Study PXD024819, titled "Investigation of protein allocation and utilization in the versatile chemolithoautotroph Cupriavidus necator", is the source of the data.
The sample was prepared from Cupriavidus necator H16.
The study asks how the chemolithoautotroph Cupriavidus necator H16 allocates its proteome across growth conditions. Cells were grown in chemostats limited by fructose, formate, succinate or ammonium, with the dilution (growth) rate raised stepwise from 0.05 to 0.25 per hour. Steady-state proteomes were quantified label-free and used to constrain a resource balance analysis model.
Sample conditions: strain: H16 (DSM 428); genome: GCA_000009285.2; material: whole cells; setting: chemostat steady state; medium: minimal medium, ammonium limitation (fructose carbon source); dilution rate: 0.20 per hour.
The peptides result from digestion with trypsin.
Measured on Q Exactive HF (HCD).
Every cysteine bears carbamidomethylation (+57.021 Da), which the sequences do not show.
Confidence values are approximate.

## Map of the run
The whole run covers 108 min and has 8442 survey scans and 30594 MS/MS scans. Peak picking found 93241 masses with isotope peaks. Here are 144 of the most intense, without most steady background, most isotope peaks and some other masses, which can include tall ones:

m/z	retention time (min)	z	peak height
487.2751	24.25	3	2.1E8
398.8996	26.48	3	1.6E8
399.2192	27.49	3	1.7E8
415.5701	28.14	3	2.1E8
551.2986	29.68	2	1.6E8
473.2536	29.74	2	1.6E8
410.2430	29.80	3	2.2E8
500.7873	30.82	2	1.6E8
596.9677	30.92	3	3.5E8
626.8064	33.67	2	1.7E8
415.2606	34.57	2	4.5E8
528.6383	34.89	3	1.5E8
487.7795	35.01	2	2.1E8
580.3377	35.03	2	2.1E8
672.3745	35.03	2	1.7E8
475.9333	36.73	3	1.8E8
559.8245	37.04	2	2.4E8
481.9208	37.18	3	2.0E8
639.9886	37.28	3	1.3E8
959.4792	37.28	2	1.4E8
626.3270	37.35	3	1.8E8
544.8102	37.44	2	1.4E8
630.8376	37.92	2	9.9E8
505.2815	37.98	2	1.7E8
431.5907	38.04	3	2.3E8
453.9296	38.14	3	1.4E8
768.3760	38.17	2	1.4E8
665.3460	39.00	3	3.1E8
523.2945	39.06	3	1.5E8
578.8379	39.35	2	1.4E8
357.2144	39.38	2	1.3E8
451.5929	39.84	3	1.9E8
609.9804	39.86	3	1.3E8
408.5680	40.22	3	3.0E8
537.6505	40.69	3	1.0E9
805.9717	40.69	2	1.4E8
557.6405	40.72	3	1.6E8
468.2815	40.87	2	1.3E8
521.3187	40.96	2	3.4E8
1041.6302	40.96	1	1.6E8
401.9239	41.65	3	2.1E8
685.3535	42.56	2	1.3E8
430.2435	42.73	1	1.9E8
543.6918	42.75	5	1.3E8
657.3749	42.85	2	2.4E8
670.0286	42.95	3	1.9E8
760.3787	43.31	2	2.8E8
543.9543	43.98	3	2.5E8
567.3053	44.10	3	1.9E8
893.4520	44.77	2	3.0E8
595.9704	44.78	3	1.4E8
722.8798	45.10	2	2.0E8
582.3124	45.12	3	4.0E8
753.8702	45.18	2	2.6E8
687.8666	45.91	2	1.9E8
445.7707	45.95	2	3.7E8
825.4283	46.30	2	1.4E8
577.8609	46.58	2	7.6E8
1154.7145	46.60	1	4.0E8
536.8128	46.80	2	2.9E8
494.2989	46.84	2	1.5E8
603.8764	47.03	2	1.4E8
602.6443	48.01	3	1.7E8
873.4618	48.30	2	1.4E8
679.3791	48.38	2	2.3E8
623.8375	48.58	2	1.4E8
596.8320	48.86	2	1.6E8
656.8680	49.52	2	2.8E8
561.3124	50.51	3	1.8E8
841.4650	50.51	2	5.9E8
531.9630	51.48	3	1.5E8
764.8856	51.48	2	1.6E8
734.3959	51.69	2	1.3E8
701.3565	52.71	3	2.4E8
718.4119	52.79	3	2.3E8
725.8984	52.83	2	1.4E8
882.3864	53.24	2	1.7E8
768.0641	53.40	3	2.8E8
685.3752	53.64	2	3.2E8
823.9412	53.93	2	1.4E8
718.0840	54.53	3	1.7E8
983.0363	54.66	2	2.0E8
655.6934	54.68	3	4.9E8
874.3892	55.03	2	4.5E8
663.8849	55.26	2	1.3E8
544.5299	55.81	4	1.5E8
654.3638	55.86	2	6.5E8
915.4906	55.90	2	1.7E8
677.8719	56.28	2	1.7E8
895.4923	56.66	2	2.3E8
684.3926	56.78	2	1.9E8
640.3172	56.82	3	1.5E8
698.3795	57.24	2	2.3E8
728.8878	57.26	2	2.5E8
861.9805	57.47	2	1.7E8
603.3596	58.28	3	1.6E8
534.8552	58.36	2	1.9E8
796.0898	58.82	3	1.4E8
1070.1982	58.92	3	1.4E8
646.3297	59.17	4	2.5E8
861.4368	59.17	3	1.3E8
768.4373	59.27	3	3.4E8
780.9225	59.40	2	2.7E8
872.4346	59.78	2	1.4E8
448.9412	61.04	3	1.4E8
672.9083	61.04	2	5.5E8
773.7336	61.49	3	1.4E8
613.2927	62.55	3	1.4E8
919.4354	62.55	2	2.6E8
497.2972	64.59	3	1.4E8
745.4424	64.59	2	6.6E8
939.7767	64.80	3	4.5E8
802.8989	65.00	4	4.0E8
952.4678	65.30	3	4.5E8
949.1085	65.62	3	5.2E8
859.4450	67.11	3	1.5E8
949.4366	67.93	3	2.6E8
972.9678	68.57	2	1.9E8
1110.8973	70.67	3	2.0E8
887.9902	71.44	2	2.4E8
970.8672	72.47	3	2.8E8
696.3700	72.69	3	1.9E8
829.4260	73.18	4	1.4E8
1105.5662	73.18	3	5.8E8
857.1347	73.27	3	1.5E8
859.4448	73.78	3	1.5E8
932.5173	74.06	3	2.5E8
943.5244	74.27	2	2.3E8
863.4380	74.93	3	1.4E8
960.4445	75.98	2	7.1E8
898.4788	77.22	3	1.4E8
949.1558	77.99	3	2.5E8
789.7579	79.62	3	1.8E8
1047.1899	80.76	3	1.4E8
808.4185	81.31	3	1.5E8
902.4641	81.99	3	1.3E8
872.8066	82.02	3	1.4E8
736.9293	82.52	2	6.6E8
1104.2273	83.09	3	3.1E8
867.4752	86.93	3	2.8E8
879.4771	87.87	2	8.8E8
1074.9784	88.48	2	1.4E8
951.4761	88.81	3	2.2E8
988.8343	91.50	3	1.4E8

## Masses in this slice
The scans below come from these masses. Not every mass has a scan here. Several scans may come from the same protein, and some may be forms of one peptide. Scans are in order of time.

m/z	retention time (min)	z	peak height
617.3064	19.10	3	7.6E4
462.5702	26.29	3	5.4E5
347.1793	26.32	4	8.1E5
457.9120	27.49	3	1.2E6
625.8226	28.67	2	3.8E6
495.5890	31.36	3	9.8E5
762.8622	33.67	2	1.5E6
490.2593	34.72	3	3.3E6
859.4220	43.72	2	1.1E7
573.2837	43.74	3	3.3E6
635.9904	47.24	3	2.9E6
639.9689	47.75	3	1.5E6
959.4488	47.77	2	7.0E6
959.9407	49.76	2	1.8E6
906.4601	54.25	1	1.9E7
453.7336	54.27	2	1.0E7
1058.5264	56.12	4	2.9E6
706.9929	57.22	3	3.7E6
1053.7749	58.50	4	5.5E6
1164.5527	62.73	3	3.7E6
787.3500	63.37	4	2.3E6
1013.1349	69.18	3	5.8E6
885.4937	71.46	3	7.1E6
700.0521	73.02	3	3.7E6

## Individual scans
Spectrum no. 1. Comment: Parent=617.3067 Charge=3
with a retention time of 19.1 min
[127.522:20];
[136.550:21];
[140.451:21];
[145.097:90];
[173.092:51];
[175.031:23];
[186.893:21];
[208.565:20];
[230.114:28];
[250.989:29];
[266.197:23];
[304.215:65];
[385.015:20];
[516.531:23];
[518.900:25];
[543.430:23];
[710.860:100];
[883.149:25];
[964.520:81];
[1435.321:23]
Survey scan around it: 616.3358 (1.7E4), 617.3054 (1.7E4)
Fragment annotation: {"y9": 964.52, "y14^2": 710.86, "b2 +TA": 173.09, "b3 +G": 230.11, "a2": 145.10}
Possible sequences: {"TAGAEPSGNTPAQHAAEIK": "60%"}
Protein: Probable extra-cytoplasmic solute receptor (H16_A0592, Q0KE31), if the peptide is right

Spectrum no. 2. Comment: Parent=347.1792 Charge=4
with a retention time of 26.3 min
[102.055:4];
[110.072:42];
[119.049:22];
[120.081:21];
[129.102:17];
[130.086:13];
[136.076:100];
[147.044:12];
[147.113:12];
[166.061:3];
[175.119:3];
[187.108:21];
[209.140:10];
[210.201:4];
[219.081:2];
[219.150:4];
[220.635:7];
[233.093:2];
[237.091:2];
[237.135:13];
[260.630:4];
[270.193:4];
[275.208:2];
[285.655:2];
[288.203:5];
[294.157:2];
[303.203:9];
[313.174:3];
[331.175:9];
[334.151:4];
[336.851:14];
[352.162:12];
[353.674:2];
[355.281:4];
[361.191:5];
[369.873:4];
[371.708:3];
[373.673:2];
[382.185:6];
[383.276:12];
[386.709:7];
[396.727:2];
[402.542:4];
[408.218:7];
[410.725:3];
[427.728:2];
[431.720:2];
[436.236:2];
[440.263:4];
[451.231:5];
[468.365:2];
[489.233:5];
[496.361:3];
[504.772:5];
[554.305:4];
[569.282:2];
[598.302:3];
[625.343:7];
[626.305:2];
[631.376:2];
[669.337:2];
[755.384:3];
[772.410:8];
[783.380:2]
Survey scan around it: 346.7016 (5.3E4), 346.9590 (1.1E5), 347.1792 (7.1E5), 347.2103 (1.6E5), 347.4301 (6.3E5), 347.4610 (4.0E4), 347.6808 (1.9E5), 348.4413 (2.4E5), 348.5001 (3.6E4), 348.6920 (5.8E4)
Fragment annotation: {"y1 +K": 147.11, "y3 +GV": 303.20, "y4 +H": 440.26, "y4^2": 220.64, "y5 +N": 554.31, "y6 +A": 625.34, "y6^2": 313.17, "y7 +F": 772.41, "y7^2": 386.71, "y9^2 +HV": 504.77, "y9^3": 336.85, "y10^3 +V": 369.87, "y11^3 +D": 408.22, "y1-18": 129.10, "y1-17": 130.09, "y7-17": 755.38, "y8-17^2": 427.73, "int. VH-28": 209.14, "int. VH": 237.14, "int. HGV": 294.16, "int. DVH": 352.16, "int. DVHV": 451.23, "imm H": 110.07, "imm F": 120.08, "imm Y": 136.08}
Possible sequences: {"YDVHVFANHGVK": "99%"}
Protein: DNA polymerase I (polA, Q0K851)

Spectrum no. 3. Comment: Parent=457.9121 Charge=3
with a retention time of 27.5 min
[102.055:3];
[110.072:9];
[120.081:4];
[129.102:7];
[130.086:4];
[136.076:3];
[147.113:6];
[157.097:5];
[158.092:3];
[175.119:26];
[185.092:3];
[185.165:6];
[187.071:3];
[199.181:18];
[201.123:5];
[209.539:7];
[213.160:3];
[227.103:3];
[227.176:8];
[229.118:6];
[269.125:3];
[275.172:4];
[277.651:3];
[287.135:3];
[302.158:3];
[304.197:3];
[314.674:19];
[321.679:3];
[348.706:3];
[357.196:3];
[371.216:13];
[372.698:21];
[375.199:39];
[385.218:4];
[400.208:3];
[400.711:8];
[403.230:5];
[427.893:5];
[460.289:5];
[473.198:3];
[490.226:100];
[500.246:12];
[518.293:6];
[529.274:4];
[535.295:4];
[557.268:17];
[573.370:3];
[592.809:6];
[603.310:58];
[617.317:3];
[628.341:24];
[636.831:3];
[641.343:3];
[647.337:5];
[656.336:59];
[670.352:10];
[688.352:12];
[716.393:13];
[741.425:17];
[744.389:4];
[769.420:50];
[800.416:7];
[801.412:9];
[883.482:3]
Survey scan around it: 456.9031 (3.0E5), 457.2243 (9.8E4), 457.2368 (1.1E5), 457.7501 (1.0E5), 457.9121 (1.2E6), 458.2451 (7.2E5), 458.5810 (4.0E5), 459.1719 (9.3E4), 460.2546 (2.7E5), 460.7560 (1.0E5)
Fragment annotation: {"y1 +R": 175.12, "y3 +AE": 375.20, "y4 +D": 490.23, "y5 +I": 603.31, "y5^2": 302.16, "y6 +L": 716.39, "y11^2": 636.83, "b2 +VE": 229.12, "b3 +R": 385.22, "b4 +N(+0.98)": 500.25, "b5 +G": 557.27, "b6 +V": 656.34, "b7 +L": 769.42, "y1-17": 158.09, "y2-17": 287.14, "y4-17": 473.20, "a2": 201.12, "a5": 529.27, "a6": 628.34, "a7": 741.43, "int. GV-28": 129.10, "int. GV": 157.10, "int. VL-28": 185.17, "int. DA": 187.07, "int. LI-28": 199.18, "int. VL": 213.16, "int. LI": 227.18, "imm E": 102.06}
Possible sequences: {"VERN(+0.98)GVLIDAER": "99%"}
Protein: DNA polymerase I (polA, Q0K851)

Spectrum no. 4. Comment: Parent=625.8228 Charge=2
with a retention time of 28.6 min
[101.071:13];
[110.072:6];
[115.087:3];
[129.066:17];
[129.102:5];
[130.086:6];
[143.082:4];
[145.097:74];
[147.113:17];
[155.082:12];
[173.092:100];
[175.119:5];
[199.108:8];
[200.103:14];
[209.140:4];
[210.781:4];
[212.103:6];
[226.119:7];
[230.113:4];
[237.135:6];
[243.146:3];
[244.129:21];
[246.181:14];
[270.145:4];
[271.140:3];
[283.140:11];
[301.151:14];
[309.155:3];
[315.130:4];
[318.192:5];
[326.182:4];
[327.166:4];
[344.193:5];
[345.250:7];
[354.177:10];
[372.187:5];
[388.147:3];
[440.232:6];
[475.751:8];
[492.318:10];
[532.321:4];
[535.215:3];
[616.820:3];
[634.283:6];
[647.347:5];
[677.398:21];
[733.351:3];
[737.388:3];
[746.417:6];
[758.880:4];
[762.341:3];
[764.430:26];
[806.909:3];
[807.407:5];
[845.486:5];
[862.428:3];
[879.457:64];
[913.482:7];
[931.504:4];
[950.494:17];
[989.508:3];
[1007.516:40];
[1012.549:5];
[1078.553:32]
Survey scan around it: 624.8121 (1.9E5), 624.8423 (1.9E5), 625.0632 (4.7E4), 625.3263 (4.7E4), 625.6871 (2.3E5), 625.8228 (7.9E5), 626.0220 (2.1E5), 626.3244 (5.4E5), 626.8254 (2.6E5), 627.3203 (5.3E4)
Fragment annotation: none made
Possible sequences: no peptide assigned

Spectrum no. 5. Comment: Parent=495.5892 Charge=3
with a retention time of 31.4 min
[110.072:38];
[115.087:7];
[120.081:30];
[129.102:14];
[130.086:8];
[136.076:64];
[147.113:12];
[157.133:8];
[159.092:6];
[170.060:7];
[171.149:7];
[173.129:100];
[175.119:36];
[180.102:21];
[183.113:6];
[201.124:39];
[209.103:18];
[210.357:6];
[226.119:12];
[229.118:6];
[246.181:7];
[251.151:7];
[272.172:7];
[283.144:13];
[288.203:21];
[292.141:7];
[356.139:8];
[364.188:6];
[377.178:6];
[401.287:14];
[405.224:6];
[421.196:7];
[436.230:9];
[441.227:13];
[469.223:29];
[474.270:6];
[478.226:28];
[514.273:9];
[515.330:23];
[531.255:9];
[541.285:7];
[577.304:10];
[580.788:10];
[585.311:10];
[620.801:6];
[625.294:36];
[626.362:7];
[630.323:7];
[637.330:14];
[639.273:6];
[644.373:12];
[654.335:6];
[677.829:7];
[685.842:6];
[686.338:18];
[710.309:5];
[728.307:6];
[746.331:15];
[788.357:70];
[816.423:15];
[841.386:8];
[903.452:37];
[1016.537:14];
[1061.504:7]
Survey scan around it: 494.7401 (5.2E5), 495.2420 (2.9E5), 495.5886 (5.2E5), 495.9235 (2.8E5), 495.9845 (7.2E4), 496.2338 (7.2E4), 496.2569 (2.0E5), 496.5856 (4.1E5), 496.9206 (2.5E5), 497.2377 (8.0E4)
Fragment annotation: {"y1 +R": 175.12, "y2 +L": 288.20, "y3 +L": 401.29, "y4 +N": 515.33, "y5 +E": 644.37, "y7 +GD": 816.42, "y8 +S": 903.45, "y9 +I": 1016.54, "y10^2 +H": 577.30, "y12^2 +M(+15.99)A": 686.34, "b4": 469.22, "b8": 841.39, "b8^2": 421.20, "y5-18": 626.36, "y12-64^2": 654.34, "y12-17^2": 677.83, "b4-64": 405.22, "a4": 441.23, "int. M(+15.99)AH": 356.14, "imm H": 110.07}
Possible sequences: {"IM(+15.99)AHISGDENLLR": "99%"}
Protein: DNA polymerase I (polA, Q0K851)

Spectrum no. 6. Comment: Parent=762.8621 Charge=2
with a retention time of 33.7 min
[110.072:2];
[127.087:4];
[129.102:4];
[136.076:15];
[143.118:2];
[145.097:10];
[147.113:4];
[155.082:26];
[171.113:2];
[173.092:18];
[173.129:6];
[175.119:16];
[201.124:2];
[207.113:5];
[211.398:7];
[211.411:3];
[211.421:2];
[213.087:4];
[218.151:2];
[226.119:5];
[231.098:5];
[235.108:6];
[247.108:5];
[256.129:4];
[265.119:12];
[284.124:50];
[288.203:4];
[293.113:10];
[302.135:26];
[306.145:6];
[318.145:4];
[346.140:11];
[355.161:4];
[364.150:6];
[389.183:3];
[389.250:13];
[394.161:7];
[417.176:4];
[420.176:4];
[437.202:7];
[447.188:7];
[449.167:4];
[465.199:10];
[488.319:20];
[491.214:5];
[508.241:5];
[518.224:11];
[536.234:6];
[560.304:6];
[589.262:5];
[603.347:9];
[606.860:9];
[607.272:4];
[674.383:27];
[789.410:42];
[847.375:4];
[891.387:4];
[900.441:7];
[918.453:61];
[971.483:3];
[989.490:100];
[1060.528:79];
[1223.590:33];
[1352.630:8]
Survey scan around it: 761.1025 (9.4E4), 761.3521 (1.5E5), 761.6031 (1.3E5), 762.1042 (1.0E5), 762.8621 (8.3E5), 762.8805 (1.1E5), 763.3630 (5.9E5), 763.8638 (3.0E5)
Fragment annotation: {"y1 +R": 175.12, "y2 +L": 288.20, "y3 +T": 389.25, "y4 +V": 488.32, "y5 +D": 603.35, "y6 +A": 674.38, "y7 +D": 789.41, "y8 +E": 918.45, "y9 +A": 989.49, "y10 +A": 1060.53, "y11 +Y": 1223.59, "y12 +E": 1352.63, "b2 +AT": 173.09, "b3 +E": 302.14, "b4 +Y": 465.20, "b5 +A": 536.23, "b6 +A": 607.27, "y8-18": 900.44, "y9-18": 971.48, "b2-18": 155.08, "b3-18": 284.12, "b4-18": 447.19, "b5-18": 518.22, "b6-18": 589.26, "a2": 145.10, "a4": 437.20, "a5": 508.24, "int. VT-28": 173.13, "int. VT": 201.12, "int. YA-28": 207.11, "int. TE-18": 213.09, "int. TE": 231.10, "int. YA": 235.11, "int. EY-28": 265.12, "int. EY": 293.11, "int. YAA": 306.15, "int. EYA-18": 346.14, "int. EYA": 364.15, "int. TEY": 394.16, "imm Y": 136.08}
Possible sequences: {"ATEYAAEDADVTLR": "99%"}
Protein: DNA polymerase I (polA, Q0K851)

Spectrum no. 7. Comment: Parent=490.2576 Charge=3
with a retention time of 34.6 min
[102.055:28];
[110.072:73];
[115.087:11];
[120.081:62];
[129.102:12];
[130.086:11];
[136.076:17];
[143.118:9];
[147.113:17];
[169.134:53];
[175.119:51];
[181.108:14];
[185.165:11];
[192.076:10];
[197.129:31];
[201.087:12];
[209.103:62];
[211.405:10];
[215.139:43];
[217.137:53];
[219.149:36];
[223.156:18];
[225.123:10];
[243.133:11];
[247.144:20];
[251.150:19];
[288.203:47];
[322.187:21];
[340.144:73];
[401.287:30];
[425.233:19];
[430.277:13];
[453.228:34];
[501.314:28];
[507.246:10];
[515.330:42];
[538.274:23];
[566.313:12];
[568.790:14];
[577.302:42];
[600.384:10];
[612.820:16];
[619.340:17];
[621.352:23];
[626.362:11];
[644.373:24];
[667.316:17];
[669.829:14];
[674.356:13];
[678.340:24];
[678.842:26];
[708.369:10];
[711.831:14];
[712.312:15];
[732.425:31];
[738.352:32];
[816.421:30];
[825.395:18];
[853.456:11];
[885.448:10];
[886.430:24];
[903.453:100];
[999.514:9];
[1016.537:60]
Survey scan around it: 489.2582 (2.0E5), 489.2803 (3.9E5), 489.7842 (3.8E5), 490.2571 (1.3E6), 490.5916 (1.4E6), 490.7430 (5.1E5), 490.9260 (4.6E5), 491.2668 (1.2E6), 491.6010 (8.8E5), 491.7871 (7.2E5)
Against scan 5, this peptide measures about 15.99 Da lighter. The peaks in common include that scan's y2, y3, y4, y5, y7, y8, y9 and y10^2. Moved by the same mass, divided by the ion's charge: scan 5's b4 to 453.23, b8 to 825.40, y12^2 to 678.34.
Fragment annotation: {"y1 +R": 175.12, "y2 +L": 288.20, "y3 +L": 401.29, "y4 +N": 515.33, "y5 +E": 644.37, "y7 +GD": 816.42, "y8 +S": 903.45, "y9 +I": 1016.54, "y10^2 +H": 577.30, "y11^2 +A": 612.82, "y12^2 +M": 678.34, "b4": 453.23, "b5 +I": 566.31, "b8 +SGD": 825.40, "y5-18": 626.36, "y8-18": 885.45, "y8-17": 886.43, "y9-17": 999.51, "y10-17^2": 568.79, "y12-17^2": 669.83, "a2": 217.14, "a4": 425.23, "int. AH-28": 181.11, "int. AH": 209.10, "int. HI-28": 223.16, "int. HI": 251.15, "int. AHI": 322.19, "int. MAH": 340.14, "imm E": 102.06, "imm H": 110.07, "y12^2 iso1": 678.84}
Possible sequences: {"IMAHISGDENLLR": "99%"}
Protein: DNA polymerase I (polA, Q0K851)

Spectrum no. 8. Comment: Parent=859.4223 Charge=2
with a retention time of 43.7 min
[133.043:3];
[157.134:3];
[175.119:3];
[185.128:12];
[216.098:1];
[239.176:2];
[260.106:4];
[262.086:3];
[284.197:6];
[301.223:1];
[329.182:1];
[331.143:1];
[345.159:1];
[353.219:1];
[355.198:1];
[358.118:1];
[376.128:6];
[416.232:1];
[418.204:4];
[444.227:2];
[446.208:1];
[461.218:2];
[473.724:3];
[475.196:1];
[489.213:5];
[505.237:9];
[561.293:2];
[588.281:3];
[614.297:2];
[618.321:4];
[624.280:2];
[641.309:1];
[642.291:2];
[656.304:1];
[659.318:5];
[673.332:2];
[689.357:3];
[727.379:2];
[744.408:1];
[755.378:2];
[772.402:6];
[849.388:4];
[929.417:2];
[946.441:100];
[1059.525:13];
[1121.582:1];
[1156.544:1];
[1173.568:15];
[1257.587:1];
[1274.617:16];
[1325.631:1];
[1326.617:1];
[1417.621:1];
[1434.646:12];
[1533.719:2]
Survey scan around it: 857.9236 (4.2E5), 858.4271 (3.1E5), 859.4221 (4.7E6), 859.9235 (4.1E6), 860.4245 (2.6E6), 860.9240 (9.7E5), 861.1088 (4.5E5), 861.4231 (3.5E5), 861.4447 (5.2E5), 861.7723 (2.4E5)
Fragment annotation: {"y1 +R": 175.12, "y4 +GGE": 418.20, "y5 +S": 505.24, "y6 +L": 618.32, "y7 +A": 689.36, "y8 +C": 849.39, "y9 +P": 946.44, "y9^2": 473.72, "y10 +L": 1059.53, "y11 +N": 1173.57, "y12 +T": 1274.62, "y13 +C": 1434.65, "y14 +V": 1533.72, "b2 +LA": 185.13, "b3 +V": 284.20, "b4 +C": 444.23, "b6 +TN": 659.32, "b7 +L": 772.40, "y9-17": 929.42, "y11-17": 1156.54, "y12-17": 1257.59, "y13-17": 1417.62, "b6-18": 641.31, "b6-17": 642.29, "b7-17": 755.38, "a2": 157.13, "a4": 416.23, "a7": 744.41, "int. TN": 216.10, "int. VC": 260.11, "int. CT": 262.09, "int. TNL": 329.18, "int. AVC": 331.14, "int. CAL": 345.16, "int. CTN-18": 358.12, "int. CTN": 376.13, "int. VCTN": 475.20, "int. CTNL": 489.21, "imm C(cam)": 133.04}
Possible sequences: {"LAVCTNLPCALSGGER": "99%"}
Protein: NADH dehydrogenase chain E (nuoE, Q0KCS6)

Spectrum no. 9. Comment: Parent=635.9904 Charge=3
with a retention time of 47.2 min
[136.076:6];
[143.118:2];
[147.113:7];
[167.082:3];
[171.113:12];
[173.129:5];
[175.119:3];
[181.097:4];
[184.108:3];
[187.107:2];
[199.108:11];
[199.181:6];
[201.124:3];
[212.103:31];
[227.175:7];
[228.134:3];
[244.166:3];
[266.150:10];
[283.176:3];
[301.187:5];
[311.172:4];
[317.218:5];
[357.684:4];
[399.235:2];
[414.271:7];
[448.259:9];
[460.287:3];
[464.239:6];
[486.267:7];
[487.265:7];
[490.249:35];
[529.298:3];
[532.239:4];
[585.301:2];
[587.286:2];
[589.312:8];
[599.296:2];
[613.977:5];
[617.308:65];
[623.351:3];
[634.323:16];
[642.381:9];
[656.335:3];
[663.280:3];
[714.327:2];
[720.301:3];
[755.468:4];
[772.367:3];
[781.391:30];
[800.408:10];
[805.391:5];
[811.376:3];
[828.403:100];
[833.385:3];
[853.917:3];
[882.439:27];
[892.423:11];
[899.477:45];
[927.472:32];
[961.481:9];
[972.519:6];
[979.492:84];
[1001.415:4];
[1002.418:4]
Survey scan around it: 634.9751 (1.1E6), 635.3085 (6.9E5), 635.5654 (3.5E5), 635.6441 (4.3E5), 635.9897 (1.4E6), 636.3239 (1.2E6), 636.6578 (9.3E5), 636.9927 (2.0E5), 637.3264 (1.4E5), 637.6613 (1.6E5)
Fragment annotation: {"y1 +K": 147.11, "y3 +GL": 317.22, "y4 +M": 448.26, "y6 +GE": 634.32, "y7 +F": 781.39, "y8 +T": 882.44, "y9 +P": 979.49, "y9^2": 490.25, "b3 +RLE": 399.24, "b4 +S": 486.27, "b5 +M": 617.31, "b6^2 +P": 357.68, "b7 +N": 828.40, "b8 +V": 927.47, "b8^2": 464.24, "y9-18": 961.48, "b5-18": 599.30, "b7-17": 811.38, "b12-18^2": 656.34, "a5": 589.31, "a7": 800.41, "a8": 899.48, "int. GL-28": 143.12, "int. GL": 171.11, "int. PT-18": 181.10, "int. PN-28": 184.11, "int. PT": 199.11, "int. PN": 212.10, "int. PNV": 311.17, "int. PTFGE": 532.24, "int. PTFGEM": 663.28}
Possible sequences: {"RLESMPNVPTFGEMGLK": "99%"}
Protein: Probable extra-cytoplasmic solute receptor (H16_A0592, Q0KE31)
Likely co-fragmented peptide: DVRDVADDDM(+15.99)ILDIGPK (3+, m/z 634.98): y2 244.17, y3 301.19, y4 414.27, y5 529.30, b5 585.30, y6 642.38, y7 755.47, b9 1001.42

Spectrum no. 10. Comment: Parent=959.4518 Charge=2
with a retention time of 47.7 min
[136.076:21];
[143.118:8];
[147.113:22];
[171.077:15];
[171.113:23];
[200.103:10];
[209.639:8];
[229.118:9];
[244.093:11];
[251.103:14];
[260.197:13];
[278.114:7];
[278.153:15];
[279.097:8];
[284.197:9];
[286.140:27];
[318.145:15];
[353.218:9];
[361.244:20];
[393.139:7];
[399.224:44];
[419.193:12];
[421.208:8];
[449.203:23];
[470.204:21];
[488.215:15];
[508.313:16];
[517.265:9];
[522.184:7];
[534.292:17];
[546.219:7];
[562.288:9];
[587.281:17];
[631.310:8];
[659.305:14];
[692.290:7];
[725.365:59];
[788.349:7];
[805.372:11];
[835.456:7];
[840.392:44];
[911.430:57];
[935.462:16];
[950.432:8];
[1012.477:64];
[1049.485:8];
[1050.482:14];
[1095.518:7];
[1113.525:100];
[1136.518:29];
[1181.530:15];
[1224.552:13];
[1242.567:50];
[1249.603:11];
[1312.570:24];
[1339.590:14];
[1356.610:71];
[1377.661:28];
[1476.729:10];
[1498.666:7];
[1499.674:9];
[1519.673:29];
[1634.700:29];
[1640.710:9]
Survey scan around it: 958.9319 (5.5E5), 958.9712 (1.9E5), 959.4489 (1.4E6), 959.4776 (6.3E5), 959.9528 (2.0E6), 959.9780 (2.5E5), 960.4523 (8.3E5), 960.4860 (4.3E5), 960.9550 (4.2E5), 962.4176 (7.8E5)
Fragment annotation: {"y1 +K": 147.11, "y2 +L": 260.20, "y3 +T": 361.24, "y4 +F": 508.31, "y6 +GC": 725.37, "y7 +D": 840.39, "y8 +A": 911.43, "y9 +T": 1012.48, "y10 +T": 1113.53, "y11 +E": 1242.57, "y12 +N": 1356.61, "y13 +Y": 1519.67, "y14 +D": 1634.70, "b2 +LG": 171.11, "b3 +I": 284.20, "b4 +D": 399.22, "b5 +Y": 562.29, "b7 +NE": 805.37, "y10-18": 1095.52, "y11-18": 1224.55, "y12-17": 1339.59, "b6-17": 659.31, "b7-17": 788.35, "a2": 143.12, "a5": 534.29, "int. ID": 229.12, "int. NE": 244.09, "int. DY-28": 251.10, "int. YN": 278.11, "int. DY": 279.10, "int. GID": 286.14, "int. DYN": 393.14, "int. GIDY": 449.20, "int. DYNE": 522.18, "imm Y": 136.08}
Possible sequences: {"LGIDYNETTADGCFTLK": "99%"}
Protein: NADH dehydrogenase chain E (nuoE, Q0KCS6)

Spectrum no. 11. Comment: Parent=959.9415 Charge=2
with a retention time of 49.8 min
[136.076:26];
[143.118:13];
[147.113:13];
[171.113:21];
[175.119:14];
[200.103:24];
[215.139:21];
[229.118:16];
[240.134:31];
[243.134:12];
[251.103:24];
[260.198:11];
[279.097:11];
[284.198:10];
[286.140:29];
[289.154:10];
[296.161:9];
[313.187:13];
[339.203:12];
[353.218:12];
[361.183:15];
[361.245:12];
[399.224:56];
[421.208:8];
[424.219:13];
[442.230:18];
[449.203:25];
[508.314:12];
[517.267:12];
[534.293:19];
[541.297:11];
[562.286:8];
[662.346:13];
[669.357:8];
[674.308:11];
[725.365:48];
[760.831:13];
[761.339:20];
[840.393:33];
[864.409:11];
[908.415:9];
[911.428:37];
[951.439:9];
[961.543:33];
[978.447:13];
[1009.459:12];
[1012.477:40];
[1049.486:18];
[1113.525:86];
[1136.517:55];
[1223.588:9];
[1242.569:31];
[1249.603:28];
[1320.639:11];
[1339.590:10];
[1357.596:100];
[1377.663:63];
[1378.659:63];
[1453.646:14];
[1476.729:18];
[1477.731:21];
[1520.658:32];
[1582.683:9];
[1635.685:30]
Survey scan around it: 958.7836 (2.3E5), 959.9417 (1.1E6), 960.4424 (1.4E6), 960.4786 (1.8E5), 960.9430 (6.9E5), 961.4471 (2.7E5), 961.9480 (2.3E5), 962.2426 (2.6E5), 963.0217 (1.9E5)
Relative to scan 10, the neutral mass is about 0.98 Da heavier. The peaks in common include scan 10's y3, y4, y6, y7, y8, y9, y10 and y11. Moved by the same mass: that scan's y12 to 1357.60, y13 to 1520.66, y14 to 1635.69.
Fragment annotation: {"y1 +K": 147.11, "y2 +L": 260.20, "y3 +T": 361.25, "y4 +F": 508.31, "y6 +GC": 725.37, "y7 +D": 840.39, "y8 +A": 911.43, "y9 +T": 1012.48, "y10 +T": 1113.53, "y11 +E": 1242.57, "y12 +N(+0.98)": 1357.60, "y13 +Y": 1520.66, "y13^2": 760.83, "y14 +D": 1635.69, "b2 +LG": 171.11, "b3 +I": 284.20, "b4 +D": 399.22, "b5 +Y": 562.29, "y12-18": 1339.59, "a2": 143.12, "a5": 534.29, "int. TL": 215.14, "int. ID": 229.12, "int. DY-28": 251.10, "int. DY": 279.10, "int. GID": 286.14, "int. GIDY": 449.20, "imm Y": 136.08, "y13^2 iso1": 761.34}
Possible sequences: {"LGIDYN(+0.98)ETTADGCFTLK": "99%"}
Protein: NADH dehydrogenase chain E (nuoE, Q0KCS6)

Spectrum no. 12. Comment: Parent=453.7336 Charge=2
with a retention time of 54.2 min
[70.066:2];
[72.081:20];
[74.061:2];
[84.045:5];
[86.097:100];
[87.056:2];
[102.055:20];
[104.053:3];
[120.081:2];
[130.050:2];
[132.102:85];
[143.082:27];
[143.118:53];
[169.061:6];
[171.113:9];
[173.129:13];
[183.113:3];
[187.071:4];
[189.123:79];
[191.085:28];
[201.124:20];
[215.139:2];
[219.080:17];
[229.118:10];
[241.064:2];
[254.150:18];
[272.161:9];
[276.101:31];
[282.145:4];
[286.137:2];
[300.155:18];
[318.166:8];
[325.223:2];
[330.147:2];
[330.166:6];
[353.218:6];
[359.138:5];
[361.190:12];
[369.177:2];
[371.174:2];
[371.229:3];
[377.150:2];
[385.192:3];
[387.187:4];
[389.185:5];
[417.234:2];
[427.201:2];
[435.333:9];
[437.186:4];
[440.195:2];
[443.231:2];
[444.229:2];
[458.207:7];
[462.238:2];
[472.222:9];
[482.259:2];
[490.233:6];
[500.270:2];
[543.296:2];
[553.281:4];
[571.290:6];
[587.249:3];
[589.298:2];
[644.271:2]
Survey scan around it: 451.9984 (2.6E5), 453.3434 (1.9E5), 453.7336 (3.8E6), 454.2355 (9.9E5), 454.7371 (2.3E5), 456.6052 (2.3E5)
Fragment annotation: {"y1 +L": 132.10, "y2 +G": 189.12, "y3 +E": 318.17, "y4 +V": 417.23, "b2 +SM": 219.08, "b3 +G": 276.10, "b4 +I": 389.19, "b5 +T": 490.23, "b6 +V": 589.30, "y2-18": 171.11, "y3-18": 300.16, "y5-18": 500.27, "b4-18": 371.17, "b5-18": 472.22, "b6-18": 571.29, "a2": 191.09, "a4": 361.19, "a5": 462.24, "int. EG-18": 169.06, "int. TV-28": 173.13, "int. TV-18": 183.11, "int. EG": 187.07, "int. TV": 201.12, "int. IT": 215.14, "int. VE": 229.12, "int. GIT-18": 254.15, "int. GIT": 272.16, "int. TVE": 330.17, "int. GITV": 371.23, "int. TVEG": 387.19, "imm V": 72.08, "imm T": 74.06, "imm E-18": 84.05, "imm L/I": 86.10, "imm E": 102.06, "imm M": 104.05}
Possible sequences: {"SMGITVEGL": "99%"}
Protein: Large ribosomal subunit protein uL11 (rplK, Q0K602)

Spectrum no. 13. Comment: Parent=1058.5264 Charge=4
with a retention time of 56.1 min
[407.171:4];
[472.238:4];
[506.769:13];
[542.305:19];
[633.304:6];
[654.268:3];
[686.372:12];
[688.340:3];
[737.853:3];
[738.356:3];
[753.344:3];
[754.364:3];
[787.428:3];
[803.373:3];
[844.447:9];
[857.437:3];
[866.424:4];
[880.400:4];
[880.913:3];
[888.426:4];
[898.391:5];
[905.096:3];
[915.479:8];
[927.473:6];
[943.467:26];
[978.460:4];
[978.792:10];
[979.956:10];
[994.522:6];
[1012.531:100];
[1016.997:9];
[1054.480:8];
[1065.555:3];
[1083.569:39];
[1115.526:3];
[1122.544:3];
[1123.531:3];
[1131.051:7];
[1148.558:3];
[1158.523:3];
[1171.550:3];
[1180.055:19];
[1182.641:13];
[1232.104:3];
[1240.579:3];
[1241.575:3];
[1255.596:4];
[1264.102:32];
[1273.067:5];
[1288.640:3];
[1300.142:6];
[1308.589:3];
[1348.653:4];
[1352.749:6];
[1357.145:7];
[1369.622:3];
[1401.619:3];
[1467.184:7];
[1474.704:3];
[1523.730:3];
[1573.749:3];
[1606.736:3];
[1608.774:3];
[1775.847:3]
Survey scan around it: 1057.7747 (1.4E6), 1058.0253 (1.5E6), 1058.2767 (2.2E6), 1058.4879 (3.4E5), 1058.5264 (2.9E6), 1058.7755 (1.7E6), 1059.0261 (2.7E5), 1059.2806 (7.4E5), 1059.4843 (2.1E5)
Fragment annotation: {"y6": 686.37, "y7 +T": 787.43, "y8 +G": 844.45, "y9 +A": 915.48, "y10 +P": 1012.53, "y10^2": 506.77, "y11 +A": 1083.57, "y12 +V": 1182.64, "y14 +GL": 1352.75, "b5": 633.30, "b8 +PNV": 943.47, "b8^2": 472.24, "b11 +PTF": 1288.64, "b13 +GE": 1474.70, "b13^2": 737.85, "b14^2 +M": 803.37, "b16 +GL": 1775.85, "b16^2": 888.43, "b18^2 +KE": 1017.00, "b20^2 +PN": 1122.54, "b21^2 +D": 1180.06, "b23^2 +PA": 1264.10, "b24^2 +W": 1357.15, "b24^3": 905.10, "b26^2 +YG": 1467.18, "b26^3": 978.46, "b27^2 +L": 1523.73, "b29^2 +VA": 1608.77, "y10-18": 994.52, "y11-18": 1065.56, "b21-17^2": 1171.55, "b23-17^2": 1255.60, "int. WYG": 407.17, "b13^2 iso1": 738.36, "b26^3 iso1": 978.79}
Possible sequences: {"RLESM(+15.99)PNVPTFGEMGLKEPNDPAWYGLVAPAGTPDDVIK via the M+3 peak": "99%"}
Protein: Probable extra-cytoplasmic solute receptor (H16_A0592, Q0KE31)

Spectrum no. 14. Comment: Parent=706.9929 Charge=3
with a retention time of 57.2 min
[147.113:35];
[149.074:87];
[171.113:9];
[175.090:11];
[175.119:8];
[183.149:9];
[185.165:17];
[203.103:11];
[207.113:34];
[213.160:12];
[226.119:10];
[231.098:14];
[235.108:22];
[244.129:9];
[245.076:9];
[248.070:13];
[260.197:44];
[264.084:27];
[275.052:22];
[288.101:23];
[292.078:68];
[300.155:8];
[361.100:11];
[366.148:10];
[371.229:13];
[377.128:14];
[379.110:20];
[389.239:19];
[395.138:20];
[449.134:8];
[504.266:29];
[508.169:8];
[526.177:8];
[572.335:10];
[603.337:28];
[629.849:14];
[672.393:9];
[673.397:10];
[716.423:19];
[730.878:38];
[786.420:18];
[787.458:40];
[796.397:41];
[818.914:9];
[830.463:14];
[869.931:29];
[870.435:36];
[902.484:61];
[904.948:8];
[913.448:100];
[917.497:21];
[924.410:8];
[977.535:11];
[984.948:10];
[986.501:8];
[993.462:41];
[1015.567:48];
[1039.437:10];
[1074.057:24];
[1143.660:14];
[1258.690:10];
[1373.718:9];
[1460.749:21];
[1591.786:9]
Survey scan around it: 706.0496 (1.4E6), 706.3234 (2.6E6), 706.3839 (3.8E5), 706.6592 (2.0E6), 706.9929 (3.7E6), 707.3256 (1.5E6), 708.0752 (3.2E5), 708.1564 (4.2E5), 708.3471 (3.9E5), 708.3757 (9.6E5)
Fragment annotation: {"y1 +K": 147.11, "y2 +L": 260.20, "y3 +E": 389.24, "y4 +D": 504.27, "y5 +V": 603.34, "y6 +L": 716.42, "y7 +A": 787.46, "y8 +D": 902.48, "y9 +L": 1015.57, "y10 +K": 1143.66, "y10^2": 572.34, "y11 +D": 1258.69, "y11^2": 629.85, "y12 +D": 1373.72, "y13 +S": 1460.75, "y13^2": 730.88, "y14 +M": 1591.79, "y14^2": 796.40, "y15^2 +F": 869.93, "y16^2 +S": 913.45, "y17^2 +C": 993.46, "b2 +MC": 292.08, "b3 +S": 379.11, "b4 +F": 526.18, "y3-18": 371.23, "y17-17^2": 984.95, "b3-18": 361.10, "b4-18": 508.17, "a2": 264.08, "int. LV-28": 185.17, "int. SF-28": 207.11, "int. LV": 213.16, "int. SF": 235.11, "int. DK": 244.13, "int. DE": 245.08, "int. CS": 248.07, "int. LDA": 300.16, "int. SFM": 366.15, "int. CSF-18": 377.13, "int. CSF": 395.14, "int. MSDD": 449.13, "y15^2 iso1": 870.44}
Possible sequences: {"MCSFMSDDKLDALVDELK via the M+2 peak": "99%"}
Protein: NADH dehydrogenase chain E (nuoE, Q0KCS6)

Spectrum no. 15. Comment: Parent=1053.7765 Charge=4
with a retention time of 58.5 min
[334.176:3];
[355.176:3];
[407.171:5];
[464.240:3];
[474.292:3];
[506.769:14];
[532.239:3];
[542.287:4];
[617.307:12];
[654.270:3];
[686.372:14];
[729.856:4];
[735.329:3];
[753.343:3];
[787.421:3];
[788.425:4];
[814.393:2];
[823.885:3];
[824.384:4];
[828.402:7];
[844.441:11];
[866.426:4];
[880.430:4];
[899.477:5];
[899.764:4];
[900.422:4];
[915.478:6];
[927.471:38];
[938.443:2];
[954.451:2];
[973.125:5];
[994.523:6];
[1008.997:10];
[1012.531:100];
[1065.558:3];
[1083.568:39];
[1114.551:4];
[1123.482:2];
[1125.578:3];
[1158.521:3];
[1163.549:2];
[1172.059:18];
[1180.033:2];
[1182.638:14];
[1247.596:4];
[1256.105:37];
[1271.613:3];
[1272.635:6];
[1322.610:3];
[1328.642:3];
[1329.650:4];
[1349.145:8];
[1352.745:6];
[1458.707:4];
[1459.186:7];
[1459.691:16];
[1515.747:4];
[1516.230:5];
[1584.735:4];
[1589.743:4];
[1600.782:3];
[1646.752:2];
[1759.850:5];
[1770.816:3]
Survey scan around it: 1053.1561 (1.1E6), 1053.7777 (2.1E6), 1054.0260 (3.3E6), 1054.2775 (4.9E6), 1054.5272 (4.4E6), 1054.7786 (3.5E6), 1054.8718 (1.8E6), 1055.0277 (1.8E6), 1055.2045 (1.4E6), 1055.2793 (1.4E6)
Compared with scan 9, the neutral mass is about 2306.13 Da heavier. Recurring here: scan 9's b5, b7, b8 and b8^2.
Fragment annotation: {"y4": 474.29, "y6 +PD": 686.37, "y7 +T": 787.42, "y8 +G": 844.44, "y9 +A": 915.48, "y10 +P": 1012.53, "y10^2": 506.77, "y11 +A": 1083.57, "y11^2": 542.29, "y12 +V": 1182.64, "y14 +GL": 1352.75, "b5": 617.31, "b7 +PN": 828.40, "b8 +V": 927.47, "b8^2": 464.24, "b10 +PT": 1125.58, "b11 +F": 1272.64, "b12 +G": 1329.65, "b13 +E": 1458.71, "b13^2": 729.86, "b14 +M": 1589.74, "b15 +G": 1646.75, "b15^2": 823.89, "b16 +L": 1759.85, "b16^2": 880.43, "b18^2 +KE": 1009.00, "b20^2 +PN": 1114.55, "b21^2 +D": 1172.06, "b23^2 +PA": 1256.11, "b24^2 +W": 1349.15, "b24^3": 899.76, "b26^2 +YG": 1459.19, "b26^3": 973.13, "b29^2 +LVA": 1600.78, "y10-18": 994.52, "y11-18": 1065.56, "b21-17^2": 1163.55, "b23-17^2": 1247.60, "a8": 899.48, "int. YGL": 334.18, "int. PAW": 355.18, "int. WYG": 407.17, "int. PTFGE": 532.24, "b15^2 iso1": 824.38, "b26^2 iso1": 1459.69}
Possible sequences: {"RLESMPNVPTFGEMGLKEPNDPAWYGLVAPAGTPDDVIK": "99%"}
Protein: Probable extra-cytoplasmic solute receptor (H16_A0592, Q0KE31)

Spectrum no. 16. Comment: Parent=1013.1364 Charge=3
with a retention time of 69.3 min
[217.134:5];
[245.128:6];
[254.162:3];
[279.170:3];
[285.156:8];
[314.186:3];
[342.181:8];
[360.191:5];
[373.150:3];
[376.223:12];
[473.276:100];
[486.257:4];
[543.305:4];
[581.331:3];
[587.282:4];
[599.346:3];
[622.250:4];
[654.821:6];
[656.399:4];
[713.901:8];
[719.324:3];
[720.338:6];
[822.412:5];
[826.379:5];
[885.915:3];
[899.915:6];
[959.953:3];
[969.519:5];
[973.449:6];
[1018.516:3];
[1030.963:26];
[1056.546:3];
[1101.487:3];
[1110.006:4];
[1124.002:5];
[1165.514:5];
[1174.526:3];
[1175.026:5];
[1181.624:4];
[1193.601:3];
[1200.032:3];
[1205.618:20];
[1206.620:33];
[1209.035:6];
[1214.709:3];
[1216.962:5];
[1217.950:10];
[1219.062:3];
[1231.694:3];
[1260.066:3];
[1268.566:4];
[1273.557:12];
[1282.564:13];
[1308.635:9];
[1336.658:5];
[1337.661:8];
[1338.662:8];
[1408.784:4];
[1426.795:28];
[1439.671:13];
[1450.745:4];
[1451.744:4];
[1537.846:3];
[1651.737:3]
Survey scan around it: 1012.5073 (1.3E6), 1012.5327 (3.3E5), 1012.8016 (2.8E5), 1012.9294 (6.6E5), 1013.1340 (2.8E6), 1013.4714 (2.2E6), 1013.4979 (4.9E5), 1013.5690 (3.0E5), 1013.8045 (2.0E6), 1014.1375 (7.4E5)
Fragment annotation: {"y2 +FI": 279.17, "y3 +P": 376.22, "y4 +P": 473.28, "b2 +RP": 254.16, "b5 +AAF": 543.31, "b9": 969.52, "b10 +S": 1056.55, "b11 +H": 1193.60, "b12 +D": 1308.64, "b12^2": 654.82, "b13 +M": 1439.67, "b13^2": 720.34, "b15^2 +PD": 826.38, "b16^2 +F": 899.92, "b17^2 +F": 973.45, "b18^2 +D": 1030.96, "b19^2 +W": 1124.00, "b20^2 +T": 1174.53, "b22^2 +SE": 1282.56, "b20-18^2": 1165.51, "b21-18^2": 1209.04, "b22-18^2": 1273.56, "int. FP-28": 217.13, "int. FP": 245.13, "int. PPF": 342.18, "int. PDFFD": 622.25, "b20^2 iso1": 1175.03}
Possible sequences: {"RPAAFPETVSHDMPDFFDWTSEPPFI via the M+1 peak": "99%"}
Protein: Enoyl-CoA hydratase (H16_B0756, Q0K371)

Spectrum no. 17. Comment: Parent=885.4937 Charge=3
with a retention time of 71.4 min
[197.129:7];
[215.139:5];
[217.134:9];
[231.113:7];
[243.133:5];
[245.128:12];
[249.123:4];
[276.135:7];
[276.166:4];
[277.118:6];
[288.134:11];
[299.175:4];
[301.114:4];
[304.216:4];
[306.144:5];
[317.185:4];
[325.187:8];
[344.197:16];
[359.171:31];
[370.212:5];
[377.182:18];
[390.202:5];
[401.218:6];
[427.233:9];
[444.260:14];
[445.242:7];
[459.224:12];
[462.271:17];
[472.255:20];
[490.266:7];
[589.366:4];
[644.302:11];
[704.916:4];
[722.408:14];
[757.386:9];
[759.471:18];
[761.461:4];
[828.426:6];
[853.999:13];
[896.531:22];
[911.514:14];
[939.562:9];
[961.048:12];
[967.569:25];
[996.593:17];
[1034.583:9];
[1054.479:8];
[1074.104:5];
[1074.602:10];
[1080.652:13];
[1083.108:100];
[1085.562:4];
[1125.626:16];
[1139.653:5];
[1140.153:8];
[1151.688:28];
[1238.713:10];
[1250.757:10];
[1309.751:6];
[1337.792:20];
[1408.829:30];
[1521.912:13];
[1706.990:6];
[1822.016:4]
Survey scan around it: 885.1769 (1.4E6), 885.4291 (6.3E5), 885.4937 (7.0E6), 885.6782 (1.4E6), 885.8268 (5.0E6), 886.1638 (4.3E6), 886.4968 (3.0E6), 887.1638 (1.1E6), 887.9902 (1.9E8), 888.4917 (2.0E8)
Fragment annotation: {"y2 +TR": 276.17, "y5 +TLV": 589.37, "y7 +GL": 759.47, "y8 +H": 896.53, "y9 +A": 967.57, "y10 +I": 1080.65, "y11 +A": 1151.69, "y12 +V": 1250.76, "y13 +S": 1337.79, "y14 +A": 1408.83, "y14^2": 704.92, "y15 +I": 1521.91, "y15^2": 761.46, "y17 +GQ": 1706.99, "y17^2": 854.00, "y18 +D": 1822.02, "y18^2": 911.51, "y19^2 +V": 961.05, "y20^2 +F": 1034.58, "y21^2 +P": 1083.11, "y22^2 +L": 1139.65, "b3 +AGF": 276.14, "b4 +T": 377.18, "b5 +L": 490.27, "y21-18^2": 1074.10, "y21-17^2": 1074.60, "b4-18": 359.17, "b5-18": 472.26, "a5": 462.27, "int. TL-18": 197.13, "int. TL": 215.14, "int. PF-28": 217.13, "int. FT-18": 231.11, "int. PF": 245.13, "int. FT": 249.12, "int. GFT-18": 288.13, "int. DGQ": 301.11, "int. GFT": 306.14, "int. PFV": 344.20, "int. GQIA": 370.21, "int. PFVD": 459.22, "int. PFVDGQ": 644.30, "y22^2 iso1": 1140.15}
Possible sequences: {"AGFTLPFVDGQIASVAIAHGLTLVTR": "99%"}
Protein: Ribonuclease VapC (mvpA, Q7WXE7)

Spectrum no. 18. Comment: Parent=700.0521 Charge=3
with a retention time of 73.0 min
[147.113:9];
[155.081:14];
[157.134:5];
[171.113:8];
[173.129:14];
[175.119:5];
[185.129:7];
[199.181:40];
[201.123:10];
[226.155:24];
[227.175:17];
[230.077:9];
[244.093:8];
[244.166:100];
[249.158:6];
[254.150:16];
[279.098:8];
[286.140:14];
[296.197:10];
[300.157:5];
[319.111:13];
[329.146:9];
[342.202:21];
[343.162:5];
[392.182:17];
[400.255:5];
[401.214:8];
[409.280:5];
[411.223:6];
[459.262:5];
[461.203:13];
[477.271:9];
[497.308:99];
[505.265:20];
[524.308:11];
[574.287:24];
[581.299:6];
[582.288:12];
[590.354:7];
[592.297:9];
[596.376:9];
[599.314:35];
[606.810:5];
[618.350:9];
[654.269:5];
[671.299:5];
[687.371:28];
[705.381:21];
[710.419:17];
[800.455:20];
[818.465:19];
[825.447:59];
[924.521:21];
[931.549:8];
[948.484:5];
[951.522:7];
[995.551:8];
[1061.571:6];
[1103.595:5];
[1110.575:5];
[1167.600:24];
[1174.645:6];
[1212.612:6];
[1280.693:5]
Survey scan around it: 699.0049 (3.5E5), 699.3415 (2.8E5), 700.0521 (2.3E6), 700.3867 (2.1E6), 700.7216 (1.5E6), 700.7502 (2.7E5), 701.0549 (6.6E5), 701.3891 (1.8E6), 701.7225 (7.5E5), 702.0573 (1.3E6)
Fragment annotation: {"y1 +K": 147.11, "y2 +P": 244.17, "y4 +GV": 400.26, "y5 +P": 497.31, "y5^2": 249.16, "y6 +V": 596.38, "y7 +N": 710.42, "y8 +D": 825.45, "y9 +V": 924.52, "y10 +A": 995.55, "y11 +D": 1110.58, "y12 +G": 1167.60, "y13 +I": 1280.69, "b2 +II": 227.18, "b3 +D": 342.20, "b4 +Y": 505.27, "b5 +L": 618.35, "b6 +S": 705.38, "b7 +L": 818.47, "b8 +I": 931.55, "b10 +GD": 1103.60, "b11 +A": 1174.65, "y2-18": 226.16, "b6-18": 687.37, "b7-18": 800.46, "a2": 199.18, "a4": 477.27, "a5": 590.35, "int. PG": 155.08, "int. IG": 171.11, "int. LS-28": 173.13, "int. LS": 201.12, "int. DN": 230.08, "int. GDA": 244.09, "int. VPG": 254.15, "int. DY": 279.10, "int. IGD": 286.14, "int. VDN": 329.15, "int. GDAV": 343.16, "int. IDY": 392.18}
Possible sequences: {"IIDYLSLIGDAVDNVPGVPK": "99%"}
Protein: DNA polymerase I (polA, Q0K851)

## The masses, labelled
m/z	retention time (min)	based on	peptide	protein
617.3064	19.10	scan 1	TAGAEPSGNTPAQHAAEIK (uncertain)	Probable extra-cytoplasmic solute receptor (Q0KE31), if the peptide is right
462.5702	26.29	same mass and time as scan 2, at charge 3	YDVHVFANHGVK	polA
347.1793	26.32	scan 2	YDVHVFANHGVK	polA
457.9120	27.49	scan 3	VERN(+0.98)GVLIDAER	polA
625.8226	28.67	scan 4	unlabelled	-
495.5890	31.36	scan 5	IM(+15.99)AHISGDENLLR	polA
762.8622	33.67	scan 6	ATEYAAEDADVTLR	polA
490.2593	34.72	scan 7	IMAHISGDENLLR	polA
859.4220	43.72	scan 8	LAVCTNLPCALSGGER	nuoE
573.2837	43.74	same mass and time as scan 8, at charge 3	LAVCTNLPCALSGGER	nuoE
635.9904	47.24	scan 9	RLESMPNVPTFGEMGLK	Probable extra-cytoplasmic solute receptor (Q0KE31)
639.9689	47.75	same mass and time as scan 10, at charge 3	LGIDYNETTADGCFTLK	nuoE
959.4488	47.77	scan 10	LGIDYNETTADGCFTLK	nuoE
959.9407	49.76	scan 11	LGIDYN(+0.98)ETTADGCFTLK	nuoE
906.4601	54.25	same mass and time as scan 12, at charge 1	SMGITVEGL	rplK
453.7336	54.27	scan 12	SMGITVEGL	rplK
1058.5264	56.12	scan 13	RLESM(+15.99)PNVPTFGEMGLKEPNDPAWYGLVAPAGTPDDVIK via the M+3 peak	Probable extra-cytoplasmic solute receptor (Q0KE31)
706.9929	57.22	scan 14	MCSFMSDDKLDALVDELK via the M+2 peak	nuoE
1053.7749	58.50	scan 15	RLESMPNVPTFGEMGLKEPNDPAWYGLVAPAGTPDDVIK	Probable extra-cytoplasmic solute receptor (Q0KE31)
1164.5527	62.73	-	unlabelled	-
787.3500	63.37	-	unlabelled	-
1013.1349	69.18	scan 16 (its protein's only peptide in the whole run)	RPAAFPETVSHDMPDFFDWTSEPPFI via the M+1 peak	Enoyl-CoA hydratase (Q0K371) (rests on one peptide)
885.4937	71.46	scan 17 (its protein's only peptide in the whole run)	AGFTLPFVDGQIASVAIAHGLTLVTR	mvpA (rests on one peptide)
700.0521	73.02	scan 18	IIDYLSLIGDAVDNVPGVPK	polA

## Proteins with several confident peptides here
- Scans 2, 3, 5, 6, 7 and 18: 5 peptides of DNA polymerase I (polA, Q0K851). These scans cover residues 175-194, 434-445, 504-517, 550-561 and 723-735 of its 938 residues.
- Scans 8, 10, 11 and 14: 3 peptides of NADH dehydrogenase chain E (nuoE, Q0KCS6). These scans cover residues 81-96, 105-121 and 142-159 of its 167 residues.
- Scans 9, 13 and 15: 2 peptides of Probable extra-cytoplasmic solute receptor (H16_A0592, Q0KE31). These scans cover residues 226-264 of its 322 residues. Scan 1 may belong here too.